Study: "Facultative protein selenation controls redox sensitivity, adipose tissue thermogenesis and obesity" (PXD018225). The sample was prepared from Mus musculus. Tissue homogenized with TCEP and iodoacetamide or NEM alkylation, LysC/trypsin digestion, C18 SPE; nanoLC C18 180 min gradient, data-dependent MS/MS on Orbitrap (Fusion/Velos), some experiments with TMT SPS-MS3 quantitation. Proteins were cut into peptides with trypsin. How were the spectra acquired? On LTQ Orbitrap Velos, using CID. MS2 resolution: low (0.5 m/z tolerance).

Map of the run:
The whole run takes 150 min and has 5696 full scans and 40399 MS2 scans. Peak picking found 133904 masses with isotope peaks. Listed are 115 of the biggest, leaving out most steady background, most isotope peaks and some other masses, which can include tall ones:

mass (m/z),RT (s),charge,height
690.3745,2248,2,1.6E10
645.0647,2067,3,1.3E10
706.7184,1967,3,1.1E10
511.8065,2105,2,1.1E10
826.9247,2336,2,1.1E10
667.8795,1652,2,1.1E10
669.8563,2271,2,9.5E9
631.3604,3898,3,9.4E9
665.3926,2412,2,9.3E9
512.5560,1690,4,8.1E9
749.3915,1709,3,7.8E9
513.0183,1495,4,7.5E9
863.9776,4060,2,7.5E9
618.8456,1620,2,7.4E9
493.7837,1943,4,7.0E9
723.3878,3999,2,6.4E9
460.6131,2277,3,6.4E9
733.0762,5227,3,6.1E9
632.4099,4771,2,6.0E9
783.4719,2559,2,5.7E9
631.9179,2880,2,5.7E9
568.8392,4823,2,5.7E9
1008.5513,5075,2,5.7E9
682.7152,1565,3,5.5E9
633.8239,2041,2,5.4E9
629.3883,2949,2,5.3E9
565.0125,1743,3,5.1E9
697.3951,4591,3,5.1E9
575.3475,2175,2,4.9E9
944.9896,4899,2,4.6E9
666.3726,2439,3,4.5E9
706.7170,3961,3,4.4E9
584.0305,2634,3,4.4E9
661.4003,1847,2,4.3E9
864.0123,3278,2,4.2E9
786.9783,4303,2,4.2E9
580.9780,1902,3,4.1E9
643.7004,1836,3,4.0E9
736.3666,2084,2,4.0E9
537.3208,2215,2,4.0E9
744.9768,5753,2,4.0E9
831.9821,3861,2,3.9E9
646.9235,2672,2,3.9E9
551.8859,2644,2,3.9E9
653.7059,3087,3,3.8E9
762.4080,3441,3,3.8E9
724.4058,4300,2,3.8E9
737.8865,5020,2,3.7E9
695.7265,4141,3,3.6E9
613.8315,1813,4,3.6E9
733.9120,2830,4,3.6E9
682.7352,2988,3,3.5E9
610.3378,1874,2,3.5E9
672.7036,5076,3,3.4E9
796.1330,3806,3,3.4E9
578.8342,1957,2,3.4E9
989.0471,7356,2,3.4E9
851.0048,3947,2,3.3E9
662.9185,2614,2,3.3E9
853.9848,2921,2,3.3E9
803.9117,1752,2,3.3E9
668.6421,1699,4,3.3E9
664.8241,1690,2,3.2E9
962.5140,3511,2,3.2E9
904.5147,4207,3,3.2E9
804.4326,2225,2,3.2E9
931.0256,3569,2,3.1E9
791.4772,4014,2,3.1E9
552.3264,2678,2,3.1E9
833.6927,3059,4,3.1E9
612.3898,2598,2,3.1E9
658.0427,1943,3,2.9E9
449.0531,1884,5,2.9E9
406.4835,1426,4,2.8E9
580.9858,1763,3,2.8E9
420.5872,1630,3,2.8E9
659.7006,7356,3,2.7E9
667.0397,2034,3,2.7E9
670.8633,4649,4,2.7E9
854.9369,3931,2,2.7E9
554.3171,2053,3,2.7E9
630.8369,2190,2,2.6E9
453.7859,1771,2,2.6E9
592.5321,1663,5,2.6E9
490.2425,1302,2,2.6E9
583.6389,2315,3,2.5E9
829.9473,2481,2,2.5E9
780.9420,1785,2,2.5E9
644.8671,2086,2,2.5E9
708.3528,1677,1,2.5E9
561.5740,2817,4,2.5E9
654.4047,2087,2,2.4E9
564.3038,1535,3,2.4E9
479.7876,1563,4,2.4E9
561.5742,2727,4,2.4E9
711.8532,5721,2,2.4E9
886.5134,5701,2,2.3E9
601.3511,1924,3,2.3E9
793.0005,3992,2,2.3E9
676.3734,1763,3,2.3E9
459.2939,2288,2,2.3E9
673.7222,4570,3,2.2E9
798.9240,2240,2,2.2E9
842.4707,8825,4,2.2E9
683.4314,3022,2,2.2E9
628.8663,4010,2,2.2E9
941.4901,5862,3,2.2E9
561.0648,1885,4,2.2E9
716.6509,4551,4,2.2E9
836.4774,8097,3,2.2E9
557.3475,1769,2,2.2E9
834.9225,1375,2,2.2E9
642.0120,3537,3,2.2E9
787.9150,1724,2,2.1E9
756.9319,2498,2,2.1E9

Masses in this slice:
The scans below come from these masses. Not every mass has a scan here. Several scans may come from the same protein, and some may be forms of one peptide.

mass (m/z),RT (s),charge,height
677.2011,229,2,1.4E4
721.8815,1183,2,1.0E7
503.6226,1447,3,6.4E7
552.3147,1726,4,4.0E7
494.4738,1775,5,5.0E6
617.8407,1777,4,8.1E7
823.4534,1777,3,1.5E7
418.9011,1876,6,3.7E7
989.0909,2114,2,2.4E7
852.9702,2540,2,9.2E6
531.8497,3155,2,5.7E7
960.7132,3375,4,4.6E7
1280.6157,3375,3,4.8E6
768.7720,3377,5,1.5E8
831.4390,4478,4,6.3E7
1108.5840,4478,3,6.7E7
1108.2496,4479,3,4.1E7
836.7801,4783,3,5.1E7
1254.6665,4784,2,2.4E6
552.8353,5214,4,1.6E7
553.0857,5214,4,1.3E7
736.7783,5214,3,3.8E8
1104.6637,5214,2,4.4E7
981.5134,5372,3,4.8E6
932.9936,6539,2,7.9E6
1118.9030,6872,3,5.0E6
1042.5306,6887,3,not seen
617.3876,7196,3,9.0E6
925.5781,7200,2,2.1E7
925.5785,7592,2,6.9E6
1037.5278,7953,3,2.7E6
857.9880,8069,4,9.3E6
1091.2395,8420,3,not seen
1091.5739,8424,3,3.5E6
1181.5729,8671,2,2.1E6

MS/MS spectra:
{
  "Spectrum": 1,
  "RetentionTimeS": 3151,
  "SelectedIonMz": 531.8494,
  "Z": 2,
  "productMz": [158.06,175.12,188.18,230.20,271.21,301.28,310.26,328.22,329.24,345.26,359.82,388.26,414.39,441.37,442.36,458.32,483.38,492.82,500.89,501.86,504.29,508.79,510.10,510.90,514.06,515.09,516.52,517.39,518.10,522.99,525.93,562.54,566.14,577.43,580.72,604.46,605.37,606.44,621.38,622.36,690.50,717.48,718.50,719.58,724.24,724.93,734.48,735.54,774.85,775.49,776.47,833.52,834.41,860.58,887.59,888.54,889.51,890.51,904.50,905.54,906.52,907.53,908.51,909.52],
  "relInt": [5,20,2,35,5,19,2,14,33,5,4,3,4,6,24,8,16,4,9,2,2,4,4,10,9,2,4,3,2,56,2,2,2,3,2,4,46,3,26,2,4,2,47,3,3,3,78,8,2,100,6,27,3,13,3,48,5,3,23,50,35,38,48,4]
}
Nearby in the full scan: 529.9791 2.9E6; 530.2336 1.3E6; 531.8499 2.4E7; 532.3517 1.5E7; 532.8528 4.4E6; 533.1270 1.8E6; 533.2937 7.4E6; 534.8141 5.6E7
Explained peaks: 175.12 is y1, 345.26 is y3, 458.32 is y4, 621.38 is y5, 734.48 is y6, 329.24 is b1, 442.36 is b2, 605.37 is b3, 718.50 is b4, 775.49 is b5, 888.54 is b6, 158.06 is y1-NH3, 271.21 is y2-NH3, 328.22 is y3-NH3, 441.37 is y4-NH3, 717.48 is y6-NH3, 301.28 is a1, 414.39 is a2, 577.43 is a3, 690.50 is a4, 860.58 is a6, 522.99 is parent-H2O++, 606.44 is b3 iso1, 622.36 is y5 iso1, 719.58 is b4 iso1, 735.54 is y6 iso1, 776.47 is b5 iso1, 889.51 is b6 iso1
Sequence: [TMT6plex]-VIYLGLR
How sure: high
Runners-up: none found

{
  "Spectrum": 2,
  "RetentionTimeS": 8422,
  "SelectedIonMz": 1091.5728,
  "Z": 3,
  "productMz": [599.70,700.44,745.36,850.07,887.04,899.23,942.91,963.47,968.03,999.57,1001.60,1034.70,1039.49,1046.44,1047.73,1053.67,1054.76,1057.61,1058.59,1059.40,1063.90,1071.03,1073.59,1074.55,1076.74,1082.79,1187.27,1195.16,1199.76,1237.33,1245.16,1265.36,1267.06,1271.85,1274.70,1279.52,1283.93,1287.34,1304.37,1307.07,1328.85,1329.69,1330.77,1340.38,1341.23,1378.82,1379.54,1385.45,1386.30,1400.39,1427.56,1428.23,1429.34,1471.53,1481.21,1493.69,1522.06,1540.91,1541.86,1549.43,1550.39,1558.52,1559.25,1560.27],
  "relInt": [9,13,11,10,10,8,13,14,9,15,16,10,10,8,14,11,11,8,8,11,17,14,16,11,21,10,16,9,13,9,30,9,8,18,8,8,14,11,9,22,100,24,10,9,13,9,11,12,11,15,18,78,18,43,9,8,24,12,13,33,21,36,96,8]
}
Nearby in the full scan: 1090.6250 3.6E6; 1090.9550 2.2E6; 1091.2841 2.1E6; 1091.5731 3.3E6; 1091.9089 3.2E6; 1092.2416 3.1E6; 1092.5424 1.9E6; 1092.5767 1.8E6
Explained peaks: no assignments
Sequence: no confident match

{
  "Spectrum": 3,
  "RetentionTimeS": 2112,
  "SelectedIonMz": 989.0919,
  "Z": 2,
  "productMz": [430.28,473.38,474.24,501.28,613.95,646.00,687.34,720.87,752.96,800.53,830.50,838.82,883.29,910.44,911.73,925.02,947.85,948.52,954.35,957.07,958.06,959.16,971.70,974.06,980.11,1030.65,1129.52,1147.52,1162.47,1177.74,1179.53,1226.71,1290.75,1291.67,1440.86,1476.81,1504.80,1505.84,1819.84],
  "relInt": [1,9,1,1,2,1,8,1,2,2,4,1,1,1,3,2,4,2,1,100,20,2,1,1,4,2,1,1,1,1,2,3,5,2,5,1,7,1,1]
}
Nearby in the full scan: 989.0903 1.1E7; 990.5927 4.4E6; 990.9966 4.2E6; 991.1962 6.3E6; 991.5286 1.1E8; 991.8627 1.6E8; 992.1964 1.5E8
Explained peaks: 473.38 is y2, 830.50 is y3, 1030.65 is y5, 1290.75 is y7, 501.28 is b3, 687.34 is b5, 1147.52 is b9, 1504.80 is b10, 752.96 is b10++, 1129.52 is b9-H2O, 980.11 is parent-H2O++, 474.24 is y2 iso1, 1291.67 is y7 iso1, 1505.84 is b10 iso1
Sequence: [TMT6plex]-AEAADLM[Oxidation]SLK[TMT6plex]PK[TMT6plex]
How sure: high
Runners-up: none found

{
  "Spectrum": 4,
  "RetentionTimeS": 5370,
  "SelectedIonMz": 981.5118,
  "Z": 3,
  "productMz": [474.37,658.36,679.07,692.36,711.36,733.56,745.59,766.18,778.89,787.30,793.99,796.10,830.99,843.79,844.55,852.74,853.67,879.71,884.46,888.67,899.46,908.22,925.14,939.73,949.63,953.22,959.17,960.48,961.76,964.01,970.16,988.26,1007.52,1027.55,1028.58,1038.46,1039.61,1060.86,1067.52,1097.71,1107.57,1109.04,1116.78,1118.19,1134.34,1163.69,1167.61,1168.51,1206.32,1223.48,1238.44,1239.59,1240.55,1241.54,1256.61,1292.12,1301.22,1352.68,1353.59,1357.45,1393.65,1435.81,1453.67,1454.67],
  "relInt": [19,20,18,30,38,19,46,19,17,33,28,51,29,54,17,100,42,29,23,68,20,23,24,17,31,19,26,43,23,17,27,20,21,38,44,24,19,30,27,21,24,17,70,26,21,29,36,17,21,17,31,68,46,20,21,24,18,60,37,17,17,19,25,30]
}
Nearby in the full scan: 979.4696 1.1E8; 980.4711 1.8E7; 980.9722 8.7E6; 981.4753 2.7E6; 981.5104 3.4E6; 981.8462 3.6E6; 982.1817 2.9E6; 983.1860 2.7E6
Explained peaks: 711.36 is y4, 1038.46 is y6, 1167.61 is y7, 1238.44 is y8, 1453.67 is y10, 658.36 is b3, 899.46 is b5, 1027.55 is b6, 1239.59 is b8, 745.59 is b10++, 888.67 is b13++, 953.22 is b14++, 1116.78 is b16++, 796.10 is b11++ or y11++, 852.74 is y12++ or b12++, 1107.57 is b7-NH3 or b16-H2O++, 1352.68 is b9 or y9, 1039.61 is y6 iso1, 1168.51 is y7 iso1, 1240.55 is b8 iso1
Sequence: [TMT6plex]-IWEQIQPDLHTNAEC[Nethylmaleimide]VATYK[TMT6plex]
How sure: high
Runners-up: none found

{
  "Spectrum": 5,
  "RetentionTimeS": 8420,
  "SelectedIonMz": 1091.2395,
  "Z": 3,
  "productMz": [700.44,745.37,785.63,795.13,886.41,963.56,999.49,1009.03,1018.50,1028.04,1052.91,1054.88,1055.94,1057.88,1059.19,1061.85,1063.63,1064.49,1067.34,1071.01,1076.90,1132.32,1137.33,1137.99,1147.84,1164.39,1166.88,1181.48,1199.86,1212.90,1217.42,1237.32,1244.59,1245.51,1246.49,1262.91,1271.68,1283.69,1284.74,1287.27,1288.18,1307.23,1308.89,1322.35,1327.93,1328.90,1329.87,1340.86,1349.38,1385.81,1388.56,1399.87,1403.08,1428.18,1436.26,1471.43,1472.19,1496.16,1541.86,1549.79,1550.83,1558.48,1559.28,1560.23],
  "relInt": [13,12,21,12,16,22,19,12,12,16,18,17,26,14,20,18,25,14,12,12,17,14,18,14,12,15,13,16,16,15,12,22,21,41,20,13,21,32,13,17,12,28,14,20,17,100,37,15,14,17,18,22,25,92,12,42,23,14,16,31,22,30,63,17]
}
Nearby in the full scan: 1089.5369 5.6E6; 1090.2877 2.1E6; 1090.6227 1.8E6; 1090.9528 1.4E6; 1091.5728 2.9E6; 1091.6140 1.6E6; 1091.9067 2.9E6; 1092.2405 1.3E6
Explained peaks: 700.44 is y6, 785.63 is y14++, 999.49 is y18++, 1328.90 is y24++, 1428.18 is y26++, 1471.43 is y27++, 1399.87 is b24++, 1549.79 is b27++
Sequence: [TMT6plex]-TSPTPSVFVELGEEELEAVTARPEAVER
How sure: fairly high
Runners-up: none found

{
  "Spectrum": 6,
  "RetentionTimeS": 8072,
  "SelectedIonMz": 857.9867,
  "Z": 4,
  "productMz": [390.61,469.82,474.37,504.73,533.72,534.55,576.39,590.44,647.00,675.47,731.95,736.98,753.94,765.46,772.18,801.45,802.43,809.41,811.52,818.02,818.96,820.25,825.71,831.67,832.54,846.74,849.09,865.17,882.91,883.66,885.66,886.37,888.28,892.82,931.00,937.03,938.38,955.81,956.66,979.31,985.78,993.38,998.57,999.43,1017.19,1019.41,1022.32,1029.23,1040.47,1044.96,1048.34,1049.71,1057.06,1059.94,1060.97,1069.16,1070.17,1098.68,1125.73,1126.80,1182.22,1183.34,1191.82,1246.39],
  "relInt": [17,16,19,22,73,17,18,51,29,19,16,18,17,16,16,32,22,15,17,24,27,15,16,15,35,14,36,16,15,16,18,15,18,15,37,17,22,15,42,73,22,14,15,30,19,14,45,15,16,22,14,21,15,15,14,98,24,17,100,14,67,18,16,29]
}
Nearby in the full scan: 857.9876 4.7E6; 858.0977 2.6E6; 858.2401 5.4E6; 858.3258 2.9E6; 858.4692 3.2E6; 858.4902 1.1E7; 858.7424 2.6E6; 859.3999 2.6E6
Explained peaks: 474.37 is y4, 832.54 is y13++, 1040.47 is y17++, 1069.16 is y18++, 1125.73 is y19++, 1182.22 is y20++, 1246.39 is y21++, 801.45 is b6, 938.38 is b7, 469.82 is b7++, 533.72 is b8++, 590.44 is b9++, 647.00 is b10++, 675.47 is b11++, 883.66 is b15++
Sequence: [TMT6plex]-EAATQAHQILGSTIDK[TMT6plex]ATGVLLYDLVSR
How sure: high
Runners-up: none found

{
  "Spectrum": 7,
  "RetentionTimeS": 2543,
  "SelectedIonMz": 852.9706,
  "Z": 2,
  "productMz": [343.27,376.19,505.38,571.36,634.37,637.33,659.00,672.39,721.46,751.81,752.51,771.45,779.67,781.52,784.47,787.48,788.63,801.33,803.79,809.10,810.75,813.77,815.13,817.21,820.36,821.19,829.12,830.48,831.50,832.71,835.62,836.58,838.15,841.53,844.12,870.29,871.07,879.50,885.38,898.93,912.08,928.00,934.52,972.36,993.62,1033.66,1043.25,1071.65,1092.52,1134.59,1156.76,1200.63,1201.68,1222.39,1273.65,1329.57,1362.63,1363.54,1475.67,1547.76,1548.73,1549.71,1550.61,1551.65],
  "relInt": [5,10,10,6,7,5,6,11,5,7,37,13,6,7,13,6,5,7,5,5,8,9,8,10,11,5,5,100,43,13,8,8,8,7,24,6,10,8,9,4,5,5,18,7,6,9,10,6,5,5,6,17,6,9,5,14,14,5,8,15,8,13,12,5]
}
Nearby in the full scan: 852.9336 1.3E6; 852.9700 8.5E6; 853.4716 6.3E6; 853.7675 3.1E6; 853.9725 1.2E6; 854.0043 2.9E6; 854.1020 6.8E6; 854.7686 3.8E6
Explained peaks: 376.19 is y1, 505.38 is y2, 634.37 is y3, 820.36 is y5, 934.52 is y6, 1033.66 is y7, 1134.59 is y8, 1362.63 is y9, 343.27 is b1, 571.36 is b2, 672.39 is b3, 771.45 is b4, 885.38 is b5, 972.36 is b6, 1071.65 is b7, 1200.63 is b8, 1329.57 is b9, 844.12 is parent-H2O++, 821.19 is y5 iso1, 1201.68 is b8 iso1, 1363.54 is y9 iso1
Sequence: [TMT6plex]-LC[Nethylmaleimide]TVNSVEEK[TMT6plex]
How sure: high
Runners-up: none found

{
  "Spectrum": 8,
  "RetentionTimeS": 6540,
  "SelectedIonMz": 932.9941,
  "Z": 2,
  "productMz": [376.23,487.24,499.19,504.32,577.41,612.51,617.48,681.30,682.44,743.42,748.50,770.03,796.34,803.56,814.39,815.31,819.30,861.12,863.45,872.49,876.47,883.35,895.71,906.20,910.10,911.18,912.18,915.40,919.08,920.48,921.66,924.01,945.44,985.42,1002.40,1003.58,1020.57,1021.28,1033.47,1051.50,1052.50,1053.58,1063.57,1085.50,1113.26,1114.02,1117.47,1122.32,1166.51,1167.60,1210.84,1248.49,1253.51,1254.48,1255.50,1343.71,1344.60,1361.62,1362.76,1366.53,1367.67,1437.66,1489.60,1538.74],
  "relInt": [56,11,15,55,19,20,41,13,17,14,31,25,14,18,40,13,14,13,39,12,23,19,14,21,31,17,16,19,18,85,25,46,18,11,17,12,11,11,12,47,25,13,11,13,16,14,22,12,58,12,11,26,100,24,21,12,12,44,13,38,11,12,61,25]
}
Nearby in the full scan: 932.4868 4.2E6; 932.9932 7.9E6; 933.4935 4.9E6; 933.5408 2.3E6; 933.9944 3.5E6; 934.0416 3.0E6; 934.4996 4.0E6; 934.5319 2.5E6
Explained peaks: 376.23 is y1, 504.32 is y2, 617.48 is y3, 748.50 is y4, 863.45 is y5, 920.48 is y6, 1051.50 is y7, 1166.51 is y8, 1253.51 is y9, 1366.53 is y10, 1437.66 is y11, 1538.74 is y12, 770.03 is y12++, 819.30 is y13++, 499.19 is b5, 814.39 is b8, 945.44 is b9, 1002.40 is b10, 1117.47 is b11, 1248.49 is b12, 1361.62 is b13, 1489.60 is b14, 487.24 is y2-NH3, 1033.47 is y7-H2O, 681.30 is b7-H2O, 796.34 is b8-H2O, 985.42 is b10-NH3, 1344.60 is b13-NH3, 924.01 is parent-H2O++, 815.31 is b8 iso1, 921.66 is y6 iso1, 1003.58 is b10 iso1, 1052.50 is y7 iso1, 1167.60 is y8 iso1, 1254.48 is y9 iso1, 1362.76 is b13 iso1, 1367.67 is y10 iso1
Sequence: NLVTALSDMGDMLQK[TMT6plex]
How sure: high
Runners-up: none found

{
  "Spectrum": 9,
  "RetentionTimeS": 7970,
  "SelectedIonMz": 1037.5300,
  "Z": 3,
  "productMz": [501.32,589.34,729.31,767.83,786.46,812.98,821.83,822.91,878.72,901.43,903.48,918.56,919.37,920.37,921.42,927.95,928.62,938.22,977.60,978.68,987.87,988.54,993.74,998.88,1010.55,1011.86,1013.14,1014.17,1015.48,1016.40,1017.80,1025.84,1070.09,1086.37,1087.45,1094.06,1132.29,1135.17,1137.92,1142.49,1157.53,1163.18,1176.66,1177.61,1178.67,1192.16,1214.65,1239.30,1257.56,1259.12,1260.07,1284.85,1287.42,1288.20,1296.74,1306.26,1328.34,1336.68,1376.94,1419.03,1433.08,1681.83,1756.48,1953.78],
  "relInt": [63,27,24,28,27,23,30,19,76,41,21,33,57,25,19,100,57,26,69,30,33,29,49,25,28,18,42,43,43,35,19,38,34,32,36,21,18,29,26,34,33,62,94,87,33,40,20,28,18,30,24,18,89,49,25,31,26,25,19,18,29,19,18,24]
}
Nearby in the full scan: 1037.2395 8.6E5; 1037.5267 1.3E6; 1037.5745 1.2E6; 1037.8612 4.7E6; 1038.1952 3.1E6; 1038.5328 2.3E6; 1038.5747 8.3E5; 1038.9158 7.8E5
Explained peaks: 501.32 is y4, 729.31 is y6, 786.46 is y7, 901.43 is y8, 1015.48 is y9, 1086.37 is y10, 1157.53 is y11, 1132.29 is y21++, 589.34 is b3, 821.83 is b13++, 878.72 is b14++, 927.95 is b15++, 977.60 is b16++, 1013.14 is b17++, 1163.18 is b20++, 812.98 is b13-H2O++, 1296.74 is b23-H2O++, 988.54 is a8, 919.37 is b7 or b15-H2O++, 1016.40 is y9 iso1
Sequence: [TMT6plex]-N[Deamidated]MITGTAPLDGC[Nethylmaleimide]ILVVAANDGPMPQTR
How sure: fairly high
Runners-up: none found

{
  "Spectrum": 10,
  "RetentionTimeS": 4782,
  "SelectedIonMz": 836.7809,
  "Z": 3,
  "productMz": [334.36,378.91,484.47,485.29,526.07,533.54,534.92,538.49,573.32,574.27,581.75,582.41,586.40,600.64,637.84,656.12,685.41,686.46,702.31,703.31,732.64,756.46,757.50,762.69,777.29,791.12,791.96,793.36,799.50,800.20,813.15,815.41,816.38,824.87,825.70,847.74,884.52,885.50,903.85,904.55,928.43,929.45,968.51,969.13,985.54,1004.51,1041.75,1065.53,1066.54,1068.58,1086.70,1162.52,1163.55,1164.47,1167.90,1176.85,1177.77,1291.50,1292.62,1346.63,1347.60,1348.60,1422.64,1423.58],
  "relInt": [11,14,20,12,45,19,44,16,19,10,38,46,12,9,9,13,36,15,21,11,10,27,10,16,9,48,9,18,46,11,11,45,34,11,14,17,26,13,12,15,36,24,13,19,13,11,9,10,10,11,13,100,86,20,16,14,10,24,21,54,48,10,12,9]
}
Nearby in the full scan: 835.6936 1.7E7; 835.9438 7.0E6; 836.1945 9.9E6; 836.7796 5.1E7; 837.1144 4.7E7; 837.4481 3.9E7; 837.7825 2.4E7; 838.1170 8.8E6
Explained peaks: 573.32 is y4, 702.31 is y5, 815.41 is y6, 928.43 is y7, 1065.53 is y8, 1162.52 is y9, 581.75 is y9++, 1291.50 is y10, 1422.64 is y11, 762.69 is y12++, 813.15 is y13++, 586.40 is b4, 685.41 is b5, 756.46 is b6, 884.52 is b7, 985.54 is b8, 1086.70 is b9, 1346.63 is b11, 791.12 is b13++, 847.74 is b14++, 1167.90 is b19++, 1068.58 is b9-H2O, 968.51 is b16++ or b8-NH3, 686.46 is b5 iso1, 703.31 is y5 iso1, 757.50 is b6 iso1, 885.50 is b7 iso1, 929.45 is y7 iso1, 1163.55 is y9 iso1, 1292.62 is y10 iso1, 1347.60 is b11 iso1, 1423.58 is y11 iso1
Sequence: [TMT6plex]-VGVTVAQTTMEPHLLEAC[Nethylmaleimide]VR
How sure: high
Runners-up: none found

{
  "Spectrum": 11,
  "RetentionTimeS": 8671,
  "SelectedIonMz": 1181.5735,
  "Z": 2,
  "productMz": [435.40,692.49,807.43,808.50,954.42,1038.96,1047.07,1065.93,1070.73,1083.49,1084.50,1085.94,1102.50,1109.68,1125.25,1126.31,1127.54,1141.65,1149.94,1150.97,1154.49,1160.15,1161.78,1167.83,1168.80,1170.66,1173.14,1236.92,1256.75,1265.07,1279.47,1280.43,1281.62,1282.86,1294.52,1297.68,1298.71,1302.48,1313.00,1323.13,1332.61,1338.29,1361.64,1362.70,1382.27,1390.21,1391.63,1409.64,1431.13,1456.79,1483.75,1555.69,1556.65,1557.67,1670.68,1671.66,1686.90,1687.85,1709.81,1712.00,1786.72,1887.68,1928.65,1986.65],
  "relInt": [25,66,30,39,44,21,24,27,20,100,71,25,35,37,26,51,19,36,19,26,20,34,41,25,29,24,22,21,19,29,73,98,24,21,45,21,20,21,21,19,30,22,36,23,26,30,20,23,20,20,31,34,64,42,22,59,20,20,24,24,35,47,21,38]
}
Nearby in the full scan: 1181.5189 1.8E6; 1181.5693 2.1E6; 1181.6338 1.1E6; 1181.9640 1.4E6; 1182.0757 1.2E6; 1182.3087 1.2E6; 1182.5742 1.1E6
Explained peaks: 435.40 is y3, 692.49 is y6, 954.42 is y8, 1279.47 is y10, 1555.69 is y12, 1083.49 is b7, 1670.68 is b11, 807.43 is b5 or y7, 1391.63 is y11-NH3 or b9-NH3, 1084.50 is b7 iso1
Sequence: [TMT6plex]-FVTTEFEPC[Nethylmaleimide]FDAADFIR
How sure: fairly high
Runners-up: none found

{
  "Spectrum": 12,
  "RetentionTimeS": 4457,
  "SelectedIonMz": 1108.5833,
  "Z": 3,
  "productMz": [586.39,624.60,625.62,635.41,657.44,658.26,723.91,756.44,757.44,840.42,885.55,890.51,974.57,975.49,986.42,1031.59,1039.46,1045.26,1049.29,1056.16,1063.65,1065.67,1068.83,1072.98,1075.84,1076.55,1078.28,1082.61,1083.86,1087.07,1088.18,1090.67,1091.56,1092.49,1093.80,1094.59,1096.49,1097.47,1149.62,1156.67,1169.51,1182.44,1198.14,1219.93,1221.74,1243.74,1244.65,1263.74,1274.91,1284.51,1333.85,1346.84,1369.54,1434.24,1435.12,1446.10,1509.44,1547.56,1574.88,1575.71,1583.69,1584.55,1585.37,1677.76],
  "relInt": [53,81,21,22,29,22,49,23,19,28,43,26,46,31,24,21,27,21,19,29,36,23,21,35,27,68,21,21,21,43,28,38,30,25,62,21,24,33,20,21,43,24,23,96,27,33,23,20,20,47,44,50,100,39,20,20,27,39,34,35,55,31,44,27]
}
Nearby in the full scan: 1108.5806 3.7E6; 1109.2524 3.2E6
Explained peaks: 890.51 is y8, 624.60 is y9++, 1677.76 is y12, 1169.51 is y19++, 1219.93 is y20++, 1284.51 is y21++, 1333.85 is y22++, 1369.54 is y23++, 586.39 is b3, 657.44 is b4, 756.44 is b5, 885.55 is b6, 986.42 is b7, 1156.67 is b9, 1243.74 is b10, 1346.84 is b21++, 1574.88 is b25++, 1031.59 is y16-H2O++, 1082.61 is b8-NH3, 1244.65 is b10 iso1
Sequence: [TMT6plex]-NLEAVETLGSTSTIC[Nethylmaleimide]SDK[TMT6plex]TGTLTQNR as its M+1 isotope
How sure: fairly high
Runners-up: none found

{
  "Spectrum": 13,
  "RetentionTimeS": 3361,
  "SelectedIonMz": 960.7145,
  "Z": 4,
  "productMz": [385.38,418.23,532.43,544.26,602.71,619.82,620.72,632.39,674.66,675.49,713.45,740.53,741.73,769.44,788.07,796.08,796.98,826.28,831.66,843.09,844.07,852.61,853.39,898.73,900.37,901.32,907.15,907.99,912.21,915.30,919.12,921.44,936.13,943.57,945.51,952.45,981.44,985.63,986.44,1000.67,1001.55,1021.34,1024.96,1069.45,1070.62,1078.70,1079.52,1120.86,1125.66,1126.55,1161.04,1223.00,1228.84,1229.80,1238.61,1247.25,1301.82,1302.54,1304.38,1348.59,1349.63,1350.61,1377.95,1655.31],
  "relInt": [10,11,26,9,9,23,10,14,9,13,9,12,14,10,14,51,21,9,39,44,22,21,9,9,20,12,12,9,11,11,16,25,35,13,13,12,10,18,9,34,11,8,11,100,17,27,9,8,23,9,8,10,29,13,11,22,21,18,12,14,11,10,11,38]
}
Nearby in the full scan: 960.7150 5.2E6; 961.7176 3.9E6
Explained peaks: 532.43 is y2, 1238.61 is y9, 619.82 is y9++, 843.09 is y13++, 936.13 is y15++, 1000.67 is y16++, 1125.66 is y18++, 831.66 is y20+++, 1304.38 is y21++, 1377.95 is y22++, 632.39 is b4, 769.44 is b5, 385.38 is b5++, 1348.59 is b9, 796.08 is b11++, 852.61 is b12++, 985.63 is b14++, 1021.34 is b15++, 1078.70 is b16++, 1301.82 is b20++, 900.37 is b6 or y14++, 1069.45 is y17++ or b16-H2O++, 1349.63 is b9 iso1
Sequence: [TMT6plex]-MTVAHMWFDNQIHEADTTEDQSGATFDK[TMT6plex]R
How sure: high
Runners-up: none found

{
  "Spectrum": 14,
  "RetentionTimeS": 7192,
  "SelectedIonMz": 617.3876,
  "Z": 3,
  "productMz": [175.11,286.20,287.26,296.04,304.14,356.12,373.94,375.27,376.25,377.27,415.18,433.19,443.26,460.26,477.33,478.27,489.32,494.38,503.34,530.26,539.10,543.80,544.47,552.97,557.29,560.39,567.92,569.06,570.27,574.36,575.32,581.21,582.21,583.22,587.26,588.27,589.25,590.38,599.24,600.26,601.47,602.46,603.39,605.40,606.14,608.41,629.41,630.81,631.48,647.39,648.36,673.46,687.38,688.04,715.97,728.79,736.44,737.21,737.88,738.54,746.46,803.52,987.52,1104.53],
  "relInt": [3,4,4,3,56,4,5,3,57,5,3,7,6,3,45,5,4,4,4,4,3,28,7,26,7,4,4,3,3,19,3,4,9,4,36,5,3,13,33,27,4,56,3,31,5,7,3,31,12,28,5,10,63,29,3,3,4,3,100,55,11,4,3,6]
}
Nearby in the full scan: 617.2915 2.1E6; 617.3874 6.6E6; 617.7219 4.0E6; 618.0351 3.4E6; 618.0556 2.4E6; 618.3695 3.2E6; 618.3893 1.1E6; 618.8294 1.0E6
Explained peaks: 376.25 is y1, 477.33 is y2, 590.38 is y3, 647.39 is y4, 746.46 is y5, 803.52 is b5, 503.34 is b7++, 1104.53 is b8, 552.97 is b8++, 602.46 is b9++, 737.88 is b12++, 629.41 is y4-H2O, 987.52 is b7-H2O, 543.80 is b8-H2O++, 630.81 is b10++ or y10++, 687.38 is b11++ or y11++, 377.27 is y1 iso1, 648.36 is y4 iso1
Sequence: [TMT6plex]-TFLLVDSVVGITK[TMT6plex]
How sure: high
Runners-up: none found

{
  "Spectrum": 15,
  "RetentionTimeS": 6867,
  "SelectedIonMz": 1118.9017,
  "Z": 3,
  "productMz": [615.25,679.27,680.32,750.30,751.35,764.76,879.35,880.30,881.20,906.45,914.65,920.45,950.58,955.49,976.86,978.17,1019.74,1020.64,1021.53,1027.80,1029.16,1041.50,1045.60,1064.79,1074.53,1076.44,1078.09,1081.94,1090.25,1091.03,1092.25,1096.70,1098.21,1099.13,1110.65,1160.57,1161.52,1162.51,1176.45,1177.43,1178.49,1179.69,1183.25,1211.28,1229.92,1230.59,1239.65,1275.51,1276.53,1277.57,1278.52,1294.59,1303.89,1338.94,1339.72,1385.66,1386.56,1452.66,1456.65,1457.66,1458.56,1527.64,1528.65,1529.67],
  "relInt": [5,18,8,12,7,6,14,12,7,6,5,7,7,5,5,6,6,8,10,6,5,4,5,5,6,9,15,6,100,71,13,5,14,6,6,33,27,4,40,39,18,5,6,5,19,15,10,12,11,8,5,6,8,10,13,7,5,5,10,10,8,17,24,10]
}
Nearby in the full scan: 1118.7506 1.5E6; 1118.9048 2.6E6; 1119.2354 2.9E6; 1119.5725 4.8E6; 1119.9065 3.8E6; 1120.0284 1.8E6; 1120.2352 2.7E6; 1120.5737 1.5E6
Explained peaks: 679.27 is y5, 750.30 is y6, 879.35 is y7, 1176.45 is y10, 1275.51 is y11, 914.65 is y16++, 1098.21 is y21++, 1160.57 is b8, 1456.65 is b12, 1527.64 is b13, 1090.25 is b19++, 1338.94 is b24++, 1239.65 is b9-H2O, 680.32 is y5 iso1, 751.35 is y6 iso1, 1161.52 is b8 iso1, 1276.53 is y11 iso1, 1457.66 is b12 iso1
Sequence: [TMT6plex]-EEVPEEAFPGAAAPLLTQVPTVEAPEM[Oxidation]MR
How sure: low
Runners-up: [TMT6plex]-EEVPEEAFPGAAAPLLTQVPTVEAPEMM[Oxidation]R - low
The peaks do not settle the modification site.

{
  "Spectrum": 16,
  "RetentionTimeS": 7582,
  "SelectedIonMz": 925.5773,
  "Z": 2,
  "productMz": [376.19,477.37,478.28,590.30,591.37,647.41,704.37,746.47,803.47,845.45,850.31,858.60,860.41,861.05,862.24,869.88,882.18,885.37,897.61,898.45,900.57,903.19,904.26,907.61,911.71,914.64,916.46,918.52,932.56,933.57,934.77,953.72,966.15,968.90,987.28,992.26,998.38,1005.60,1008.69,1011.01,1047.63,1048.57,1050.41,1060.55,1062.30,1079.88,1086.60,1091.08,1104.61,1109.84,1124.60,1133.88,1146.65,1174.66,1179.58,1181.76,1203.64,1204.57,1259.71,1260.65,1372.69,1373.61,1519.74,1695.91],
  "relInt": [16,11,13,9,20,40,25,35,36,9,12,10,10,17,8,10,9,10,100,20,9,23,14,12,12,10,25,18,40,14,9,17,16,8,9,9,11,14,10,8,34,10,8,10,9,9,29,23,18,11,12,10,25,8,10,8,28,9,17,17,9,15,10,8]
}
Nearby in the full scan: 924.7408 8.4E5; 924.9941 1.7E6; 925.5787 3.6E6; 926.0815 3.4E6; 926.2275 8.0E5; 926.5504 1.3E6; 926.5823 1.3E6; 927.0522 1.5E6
Same neutral mass as scan 14, at another charge, but 6 min later. The peaks in common include that scan's b5, b8, y1, y2, y3, y4 and y5.
Explained peaks: 376.19 is y1, 477.37 is y2, 590.30 is y3, 647.41 is y4, 746.47 is y5, 845.45 is y6, 932.56 is y7, 1047.63 is y8, 1146.65 is y9, 1259.71 is y10, 1372.69 is y11, 478.28 is b2, 591.37 is b3, 704.37 is b4, 803.47 is b5, 918.52 is b6, 1005.60 is b7, 1104.61 is b8, 1203.64 is b9, 1260.65 is b10, 900.57 is b6-H2O, 1086.60 is b8-H2O, 916.46 is parent-H2O++, 933.57 is y7 iso1, 1048.57 is y8 iso1, 1204.57 is b9 iso1
Sequence: [TMT6plex]-TFLLVDSVVGITK[TMT6plex]
How sure: high
Runners-up: none found

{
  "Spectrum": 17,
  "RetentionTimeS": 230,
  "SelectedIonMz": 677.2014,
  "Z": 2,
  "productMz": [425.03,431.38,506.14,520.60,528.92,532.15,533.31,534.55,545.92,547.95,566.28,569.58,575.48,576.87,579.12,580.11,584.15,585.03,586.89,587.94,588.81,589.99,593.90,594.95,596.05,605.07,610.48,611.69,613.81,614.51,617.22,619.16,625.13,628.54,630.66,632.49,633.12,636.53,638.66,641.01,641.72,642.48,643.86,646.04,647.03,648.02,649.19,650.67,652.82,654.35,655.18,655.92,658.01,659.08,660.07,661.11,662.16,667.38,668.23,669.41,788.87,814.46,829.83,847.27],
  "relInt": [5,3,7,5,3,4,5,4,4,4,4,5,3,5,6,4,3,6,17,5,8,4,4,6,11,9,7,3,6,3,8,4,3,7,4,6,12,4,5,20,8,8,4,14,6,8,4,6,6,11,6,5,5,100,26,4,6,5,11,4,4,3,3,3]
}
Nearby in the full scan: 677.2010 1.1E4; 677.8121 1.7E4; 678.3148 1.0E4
Explained peaks: no assignments
Sequence: unidentified

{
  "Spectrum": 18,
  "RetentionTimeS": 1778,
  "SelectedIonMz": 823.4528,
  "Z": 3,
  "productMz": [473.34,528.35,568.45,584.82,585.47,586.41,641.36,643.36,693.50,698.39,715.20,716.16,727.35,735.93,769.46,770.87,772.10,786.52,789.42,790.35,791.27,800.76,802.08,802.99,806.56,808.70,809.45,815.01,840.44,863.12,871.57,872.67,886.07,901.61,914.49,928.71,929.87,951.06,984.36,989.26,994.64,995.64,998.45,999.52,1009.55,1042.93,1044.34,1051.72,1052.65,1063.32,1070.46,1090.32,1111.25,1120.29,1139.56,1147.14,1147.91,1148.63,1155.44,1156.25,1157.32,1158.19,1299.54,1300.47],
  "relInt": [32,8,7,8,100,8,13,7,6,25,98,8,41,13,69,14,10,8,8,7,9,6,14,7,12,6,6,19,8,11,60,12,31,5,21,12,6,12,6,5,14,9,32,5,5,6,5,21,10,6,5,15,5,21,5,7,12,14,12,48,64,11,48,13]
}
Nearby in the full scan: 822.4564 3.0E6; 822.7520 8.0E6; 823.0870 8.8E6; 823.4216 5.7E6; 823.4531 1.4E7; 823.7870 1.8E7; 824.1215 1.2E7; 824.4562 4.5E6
Explained peaks: 473.34 is y2, 641.36 is y4, 698.39 is y5, 528.35 is y6++, 585.47 is y7++, 643.36 is y8++, 735.93 is y9++, 786.52 is y10++, 815.01 is y11++, 871.57 is y12++, 994.64 is y14++, 1051.72 is y15++, 727.35 is b4, 840.44 is b5, 1299.54 is b9, 886.07 is b11++, 914.49 is b12++, 998.45 is b7 or b14++, 1300.47 is b9 iso1
Sequence: [TMT6plex]-HNMDIGTWDNK[TMT6plex]GPAPK[TMT6plex]
How sure: high
Runners-up: none found

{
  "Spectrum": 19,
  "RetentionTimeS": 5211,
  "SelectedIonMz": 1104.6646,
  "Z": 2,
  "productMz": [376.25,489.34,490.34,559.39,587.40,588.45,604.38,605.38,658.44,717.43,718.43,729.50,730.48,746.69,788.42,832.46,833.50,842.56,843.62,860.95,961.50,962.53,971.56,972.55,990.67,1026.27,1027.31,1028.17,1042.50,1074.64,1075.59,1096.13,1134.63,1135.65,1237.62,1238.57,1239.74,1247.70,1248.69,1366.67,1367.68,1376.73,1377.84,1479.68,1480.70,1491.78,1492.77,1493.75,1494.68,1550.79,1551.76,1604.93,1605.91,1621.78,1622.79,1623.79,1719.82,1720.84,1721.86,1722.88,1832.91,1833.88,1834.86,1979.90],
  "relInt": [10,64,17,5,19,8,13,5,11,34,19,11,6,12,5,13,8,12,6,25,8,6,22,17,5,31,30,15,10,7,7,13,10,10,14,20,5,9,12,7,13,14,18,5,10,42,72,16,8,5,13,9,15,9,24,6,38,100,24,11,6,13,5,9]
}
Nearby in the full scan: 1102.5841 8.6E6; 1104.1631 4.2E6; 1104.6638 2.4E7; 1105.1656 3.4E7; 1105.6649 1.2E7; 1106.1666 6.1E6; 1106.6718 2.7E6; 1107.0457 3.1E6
Explained peaks: 376.25 is y1, 489.34 is y2, 604.38 is y3, 717.43 is y4, 832.46 is y5, 961.50 is y6, 1074.64 is y7, 1237.62 is y8, 1366.67 is y9, 1479.68 is y10, 1550.79 is y11, 1621.78 is y12, 587.40 is b1, 658.44 is b2, 729.50 is b3, 842.56 is b4, 971.56 is b5, 1134.63 is b6, 1247.70 is b7, 1376.73 is b8, 1491.78 is b9, 1604.93 is b10, 1719.82 is b11, 1832.91 is b12, 559.39 is a1, 490.34 is y2 iso1, 588.45 is b1 iso1, 605.38 is y3 iso1, 718.43 is y4 iso1, 730.48 is b3 iso1, 833.50 is y5 iso1, 843.62 is b4 iso1, 972.55 is b5 iso1
Sequence: [TMT6plex]-K[TMT6plex]AALEYLEDIDLK[TMT6plex]
How sure: high
Runners-up: none found

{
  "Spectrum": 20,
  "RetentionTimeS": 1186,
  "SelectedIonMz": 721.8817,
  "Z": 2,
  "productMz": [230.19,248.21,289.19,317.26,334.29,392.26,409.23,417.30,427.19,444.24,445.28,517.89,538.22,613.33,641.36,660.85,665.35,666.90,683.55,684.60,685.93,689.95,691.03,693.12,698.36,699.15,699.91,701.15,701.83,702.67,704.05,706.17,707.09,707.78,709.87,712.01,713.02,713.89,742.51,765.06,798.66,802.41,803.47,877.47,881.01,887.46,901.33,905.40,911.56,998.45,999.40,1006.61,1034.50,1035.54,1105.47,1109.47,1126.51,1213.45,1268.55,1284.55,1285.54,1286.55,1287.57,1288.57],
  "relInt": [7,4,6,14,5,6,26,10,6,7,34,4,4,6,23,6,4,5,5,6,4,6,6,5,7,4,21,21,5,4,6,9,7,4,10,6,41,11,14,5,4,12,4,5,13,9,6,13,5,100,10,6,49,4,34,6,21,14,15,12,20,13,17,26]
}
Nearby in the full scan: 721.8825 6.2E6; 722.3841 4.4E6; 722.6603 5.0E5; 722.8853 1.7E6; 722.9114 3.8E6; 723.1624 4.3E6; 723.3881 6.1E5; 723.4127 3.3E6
Explained peaks: 409.23 is y3, 538.22 is y4, 802.41 is y6, 901.33 is y7, 998.45 is y8, 1126.51 is y9, 317.26 is b1, 445.28 is b2, 641.36 is b4, 742.51 is b5, 905.40 is b6, 1034.50 is b7, 1105.47 is b8, 1268.55 is b9, 392.26 is y3-NH3, 1109.47 is y9-NH3, 427.19 is b2-H2O, 887.46 is b6-H2O, 289.19 is a1, 417.30 is a2, 613.33 is a4, 877.47 is a6, 1006.61 is a7, 713.02 is parent-H2O++, 803.47 is y6 iso1, 999.40 is y8 iso1, 1035.54 is b7 iso1
Sequence: [TMT6plex]-SQPVTYEAYR
How sure: high
Runners-up: none found

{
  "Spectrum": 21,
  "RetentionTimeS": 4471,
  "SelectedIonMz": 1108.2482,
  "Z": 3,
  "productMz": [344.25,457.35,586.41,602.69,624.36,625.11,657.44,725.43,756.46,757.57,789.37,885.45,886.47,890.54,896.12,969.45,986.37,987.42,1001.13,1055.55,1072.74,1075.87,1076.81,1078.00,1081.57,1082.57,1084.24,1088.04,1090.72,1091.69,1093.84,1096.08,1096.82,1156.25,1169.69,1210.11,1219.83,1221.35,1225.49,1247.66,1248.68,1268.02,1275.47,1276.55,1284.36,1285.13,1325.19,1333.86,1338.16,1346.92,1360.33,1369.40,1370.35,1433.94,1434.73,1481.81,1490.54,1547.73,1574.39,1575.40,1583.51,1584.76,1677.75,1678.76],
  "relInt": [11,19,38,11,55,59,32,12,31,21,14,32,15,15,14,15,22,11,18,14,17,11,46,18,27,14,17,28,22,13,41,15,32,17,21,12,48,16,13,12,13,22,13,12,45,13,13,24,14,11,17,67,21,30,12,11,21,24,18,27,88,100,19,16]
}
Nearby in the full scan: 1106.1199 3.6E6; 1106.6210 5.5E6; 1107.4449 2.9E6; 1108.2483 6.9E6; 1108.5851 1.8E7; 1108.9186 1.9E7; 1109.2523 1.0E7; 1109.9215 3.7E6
Explained peaks: 789.37 is y7, 890.54 is y8, 1247.66 is y9, 624.36 is y9++, 725.43 is y11++, 1677.75 is y12, 896.12 is y13++, 1084.24 is y17++, 1219.83 is y20++, 1284.36 is y21++, 1333.86 is y22++, 1369.40 is y23++, 1433.94 is y24++, 1490.54 is y25++, 344.25 is b1, 457.35 is b2, 586.41 is b3, 657.44 is b4, 756.46 is b5, 885.45 is b6, 986.37 is b7, 1268.02 is b19++, 1346.92 is b21++, 1360.33 is y23-H2O++, 969.45 is b7-NH3, 1081.57 is b8-H2O, 886.47 is b6 iso1, 987.42 is b7 iso1, 1082.57 is b8-H2O iso1, 1678.76 is y12 iso1
Sequence: [TMT6plex]-NLEAVETLGSTSTIC[Nethylmaleimide]SDK[TMT6plex]TGTLTQNR
How sure: high
Runners-up: none found

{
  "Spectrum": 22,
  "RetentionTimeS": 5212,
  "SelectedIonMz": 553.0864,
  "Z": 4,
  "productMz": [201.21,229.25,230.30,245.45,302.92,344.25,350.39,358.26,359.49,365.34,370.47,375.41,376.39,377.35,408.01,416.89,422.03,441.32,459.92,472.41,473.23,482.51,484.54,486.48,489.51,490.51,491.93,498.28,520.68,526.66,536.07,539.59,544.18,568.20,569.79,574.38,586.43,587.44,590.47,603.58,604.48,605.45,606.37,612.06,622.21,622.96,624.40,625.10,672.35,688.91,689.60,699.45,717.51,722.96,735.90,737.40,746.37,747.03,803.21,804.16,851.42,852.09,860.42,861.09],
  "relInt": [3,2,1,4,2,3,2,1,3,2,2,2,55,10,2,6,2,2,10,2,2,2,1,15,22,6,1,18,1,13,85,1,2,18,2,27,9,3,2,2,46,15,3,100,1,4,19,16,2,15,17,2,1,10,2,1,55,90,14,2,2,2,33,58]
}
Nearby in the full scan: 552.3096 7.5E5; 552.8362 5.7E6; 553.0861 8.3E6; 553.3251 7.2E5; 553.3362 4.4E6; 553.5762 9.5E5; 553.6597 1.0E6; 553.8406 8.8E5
Explained peaks: 376.39 is y1, 489.51 is y2, 245.45 is y2++, 604.48 is y3, 302.92 is y3++, 416.89 is y5++, 422.03 is b4++, 486.48 is b5++, 568.20 is b6++, 624.40 is b7++, 688.91 is b8++, 746.37 is b9++, 803.21 is b10++, 860.42 is b11++, 586.43 is y3-H2O, 699.45 is y4-H2O, 377.35 is y1 iso1, 490.51 is y2 iso1, 605.45 is y3 iso1
Sequence: [TMT6plex]-K[TMT6plex]AALEYLEDIDLK[TMT6plex] as its M+1 isotope
How sure: high
Runners-up: none found

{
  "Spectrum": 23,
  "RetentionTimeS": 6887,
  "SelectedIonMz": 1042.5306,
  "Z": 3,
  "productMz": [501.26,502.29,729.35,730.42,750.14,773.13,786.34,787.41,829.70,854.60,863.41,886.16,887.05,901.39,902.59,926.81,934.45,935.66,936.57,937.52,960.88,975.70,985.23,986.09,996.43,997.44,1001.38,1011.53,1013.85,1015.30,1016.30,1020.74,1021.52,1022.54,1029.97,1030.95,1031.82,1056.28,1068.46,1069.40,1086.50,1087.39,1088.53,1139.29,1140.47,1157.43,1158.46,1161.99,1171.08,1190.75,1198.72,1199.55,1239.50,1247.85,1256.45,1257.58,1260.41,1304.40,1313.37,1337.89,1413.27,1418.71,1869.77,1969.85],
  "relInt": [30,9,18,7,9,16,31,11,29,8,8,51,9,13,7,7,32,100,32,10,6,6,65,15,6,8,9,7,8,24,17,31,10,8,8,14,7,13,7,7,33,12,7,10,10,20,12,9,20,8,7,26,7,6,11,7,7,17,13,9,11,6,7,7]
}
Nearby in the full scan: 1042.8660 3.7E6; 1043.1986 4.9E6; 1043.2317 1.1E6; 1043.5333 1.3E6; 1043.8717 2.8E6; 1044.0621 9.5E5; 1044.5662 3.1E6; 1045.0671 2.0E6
Compared with scan 9, this peptide measures about 15.00 Da heavier. Recurring here: scan 9's y4, y6, y7, y8, y9, y10 and y11. Moved by the same mass, divided by the ion's charge: scan 9's b13++ to 829.70, b14++ to 886.16, b15++ to 935.66, b16++ to 985.23, b17++ to 1020.74.
Explained peaks: 501.26 is y4, 729.35 is y6, 786.34 is y7, 901.39 is y8, 1015.30 is y9, 1086.50 is y10, 1157.43 is y11, 1256.45 is y12, 863.41 is b6, 934.45 is b7, 773.13 is b12++, 829.70 is b13++, 886.16 is b14++, 935.66 is b15++, 985.23 is b16++, 1020.74 is b17++, 1056.28 is b18++, 1171.08 is b20++, 1199.55 is b21++, 1247.85 is b22++, 1313.37 is b23++, 997.44 is y9-H2O, 1068.46 is y10-H2O, 1069.40 is y10-NH3, 1140.47 is y11-NH3, 1239.50 is y12-NH3, 1011.53 is b17-H2O++, 1304.40 is b23-H2O++, 502.29 is y4 iso1, 730.42 is y6 iso1, 787.41 is y7 iso1, 902.59 is y8 iso1, 1016.30 is y9 iso1, 1087.39 is y10 iso1, 1158.46 is y11 iso1, 1257.58 is y12 iso1
Sequence: [TMT6plex]-NM[Oxidation]ITGTAPLDGC[Nethylmaleimide]ILVVAANDGPMPQTR
How sure: fairly high
Runners-up: none found

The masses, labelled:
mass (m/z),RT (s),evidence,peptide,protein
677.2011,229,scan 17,unknown,-
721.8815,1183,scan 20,[TMT6plex]-SQPVTYEAYR,Bcl2l13
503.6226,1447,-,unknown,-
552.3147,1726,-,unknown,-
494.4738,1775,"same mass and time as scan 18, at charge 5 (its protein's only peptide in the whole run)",[TMT6plex]-HNMDIGTWDNK[TMT6plex]GPAPK[TMT6plex],Ythdf1 (rests on one peptide)
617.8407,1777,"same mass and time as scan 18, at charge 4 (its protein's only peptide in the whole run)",[TMT6plex]-HNMDIGTWDNK[TMT6plex]GPAPK[TMT6plex],Ythdf1 (rests on one peptide)
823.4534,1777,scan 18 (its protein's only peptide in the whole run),[TMT6plex]-HNMDIGTWDNK[TMT6plex]GPAPK[TMT6plex],Ythdf1 (rests on one peptide)
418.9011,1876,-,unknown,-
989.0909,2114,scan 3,[TMT6plex]-AEAADLM[Oxidation]SLK[TMT6plex]PK[TMT6plex],Prxl2a
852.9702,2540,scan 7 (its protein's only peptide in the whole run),[TMT6plex]-LC[Nethylmaleimide]TVNSVEEK[TMT6plex],Smarca4 (or a close relative) (rests on one peptide)
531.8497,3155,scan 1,[TMT6plex]-VIYLGLR,Col15a1
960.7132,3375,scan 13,[TMT6plex]-MTVAHMWFDNQIHEADTTEDQSGATFDK[TMT6plex]R,Atp1a2
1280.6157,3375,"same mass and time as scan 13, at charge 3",[TMT6plex]-MTVAHMWFDNQIHEADTTEDQSGATFDK[TMT6plex]R,Atp1a2
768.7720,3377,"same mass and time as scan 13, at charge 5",[TMT6plex]-MTVAHMWFDNQIHEADTTEDQSGATFDK[TMT6plex]R,Atp1a2
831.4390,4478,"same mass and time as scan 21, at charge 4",[TMT6plex]-NLEAVETLGSTSTIC[Nethylmaleimide]SDK[TMT6plex]TGTLTQNR,Atp1a2 (or a close relative)
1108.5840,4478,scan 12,[TMT6plex]-NLEAVETLGSTSTIC[Nethylmaleimide]SDK[TMT6plex]TGTLTQNR as its M+1 isotope,Atp1a2 (or a close relative)
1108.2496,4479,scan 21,[TMT6plex]-NLEAVETLGSTSTIC[Nethylmaleimide]SDK[TMT6plex]TGTLTQNR,Atp1a2 (or a close relative)
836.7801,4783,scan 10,[TMT6plex]-VGVTVAQTTMEPHLLEAC[Nethylmaleimide]VR,Qars1
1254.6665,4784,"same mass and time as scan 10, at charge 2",[TMT6plex]-VGVTVAQTTMEPHLLEAC[Nethylmaleimide]VR,Qars1
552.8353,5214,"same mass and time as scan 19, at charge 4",[TMT6plex]-K[TMT6plex]AALEYLEDIDLK[TMT6plex],Prxl2a
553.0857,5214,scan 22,[TMT6plex]-K[TMT6plex]AALEYLEDIDLK[TMT6plex] as its M+1 isotope,Prxl2a
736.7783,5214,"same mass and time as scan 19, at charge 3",[TMT6plex]-K[TMT6plex]AALEYLEDIDLK[TMT6plex],Prxl2a
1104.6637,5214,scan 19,[TMT6plex]-K[TMT6plex]AALEYLEDIDLK[TMT6plex],Prxl2a
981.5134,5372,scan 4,[TMT6plex]-IWEQIQPDLHTNAEC[Nethylmaleimide]VATYK[TMT6plex],Aimp1
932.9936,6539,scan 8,NLVTALSDMGDMLQK[TMT6plex],Col15a1
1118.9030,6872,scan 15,[TMT6plex]-EEVPEEAFPGAAAPLLTQVPTVEAPEM[Oxidation]MR (site uncertain),Bcl2l13
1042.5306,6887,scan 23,[TMT6plex]-NM[Oxidation]ITGTAPLDGC[Nethylmaleimide]ILVVAANDGPMPQTR,Tufm
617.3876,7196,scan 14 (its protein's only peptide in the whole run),[TMT6plex]-TFLLVDSVVGITK[TMT6plex],Gtpbp8 (rests on one peptide)
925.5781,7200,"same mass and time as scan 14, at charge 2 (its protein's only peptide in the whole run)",[TMT6plex]-TFLLVDSVVGITK[TMT6plex],Gtpbp8 (rests on one peptide)
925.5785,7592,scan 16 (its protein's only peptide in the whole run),[TMT6plex]-TFLLVDSVVGITK[TMT6plex],Gtpbp8 (rests on one peptide)
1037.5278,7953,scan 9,[TMT6plex]-N[Deamidated]MITGTAPLDGC[Nethylmaleimide]ILVVAANDGPMPQTR,Tufm
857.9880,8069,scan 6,[TMT6plex]-EAATQAHQILGSTIDK[TMT6plex]ATGVLLYDLVSR,Qars1
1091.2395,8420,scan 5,[TMT6plex]-TSPTPSVFVELGEEELEAVTARPEAVER,Bcl2l13
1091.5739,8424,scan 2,unknown,-
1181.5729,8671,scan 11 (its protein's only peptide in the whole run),[TMT6plex]-FVTTEFEPC[Nethylmaleimide]FDAADFIR,Gatm (rests on one peptide)

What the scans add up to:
- Scans 1 and 8: 2 peptides of Collagen alpha-1(XV) chain (Col15a1, O35206). These scans cover residues 117-123 and 1112-1126 of its 1367 residues.
- Scans 3, 19 and 22: 2 peptides of Peroxiredoxin-like 2A (Prxl2a, Q9CYH2). These scans cover residues 32-44 and 79-90 of its 218 residues.
- Scans 5, 15 and 20: 3 peptides of Bcl-2-like protein 13 (Bcl2l13, P59017). These scans cover residues 125-134, 310-338 and 342-369 of its 434 residues.
- Scans 6 and 10: 2 peptides of Glutamine--tRNA ligase (Qars1, Q8BML9). These scans cover residues 35-62 and 539-558 of its 775 residues.
- Scans 12, 13 and 21: 2 peptides of Sodium/potassium-transporting ATPase subunit alpha-2 (Atp1a2, Q6PIE5). These scans cover residues 358-412 of its 1020 residues. 1 of the peptides could also come from a close relative.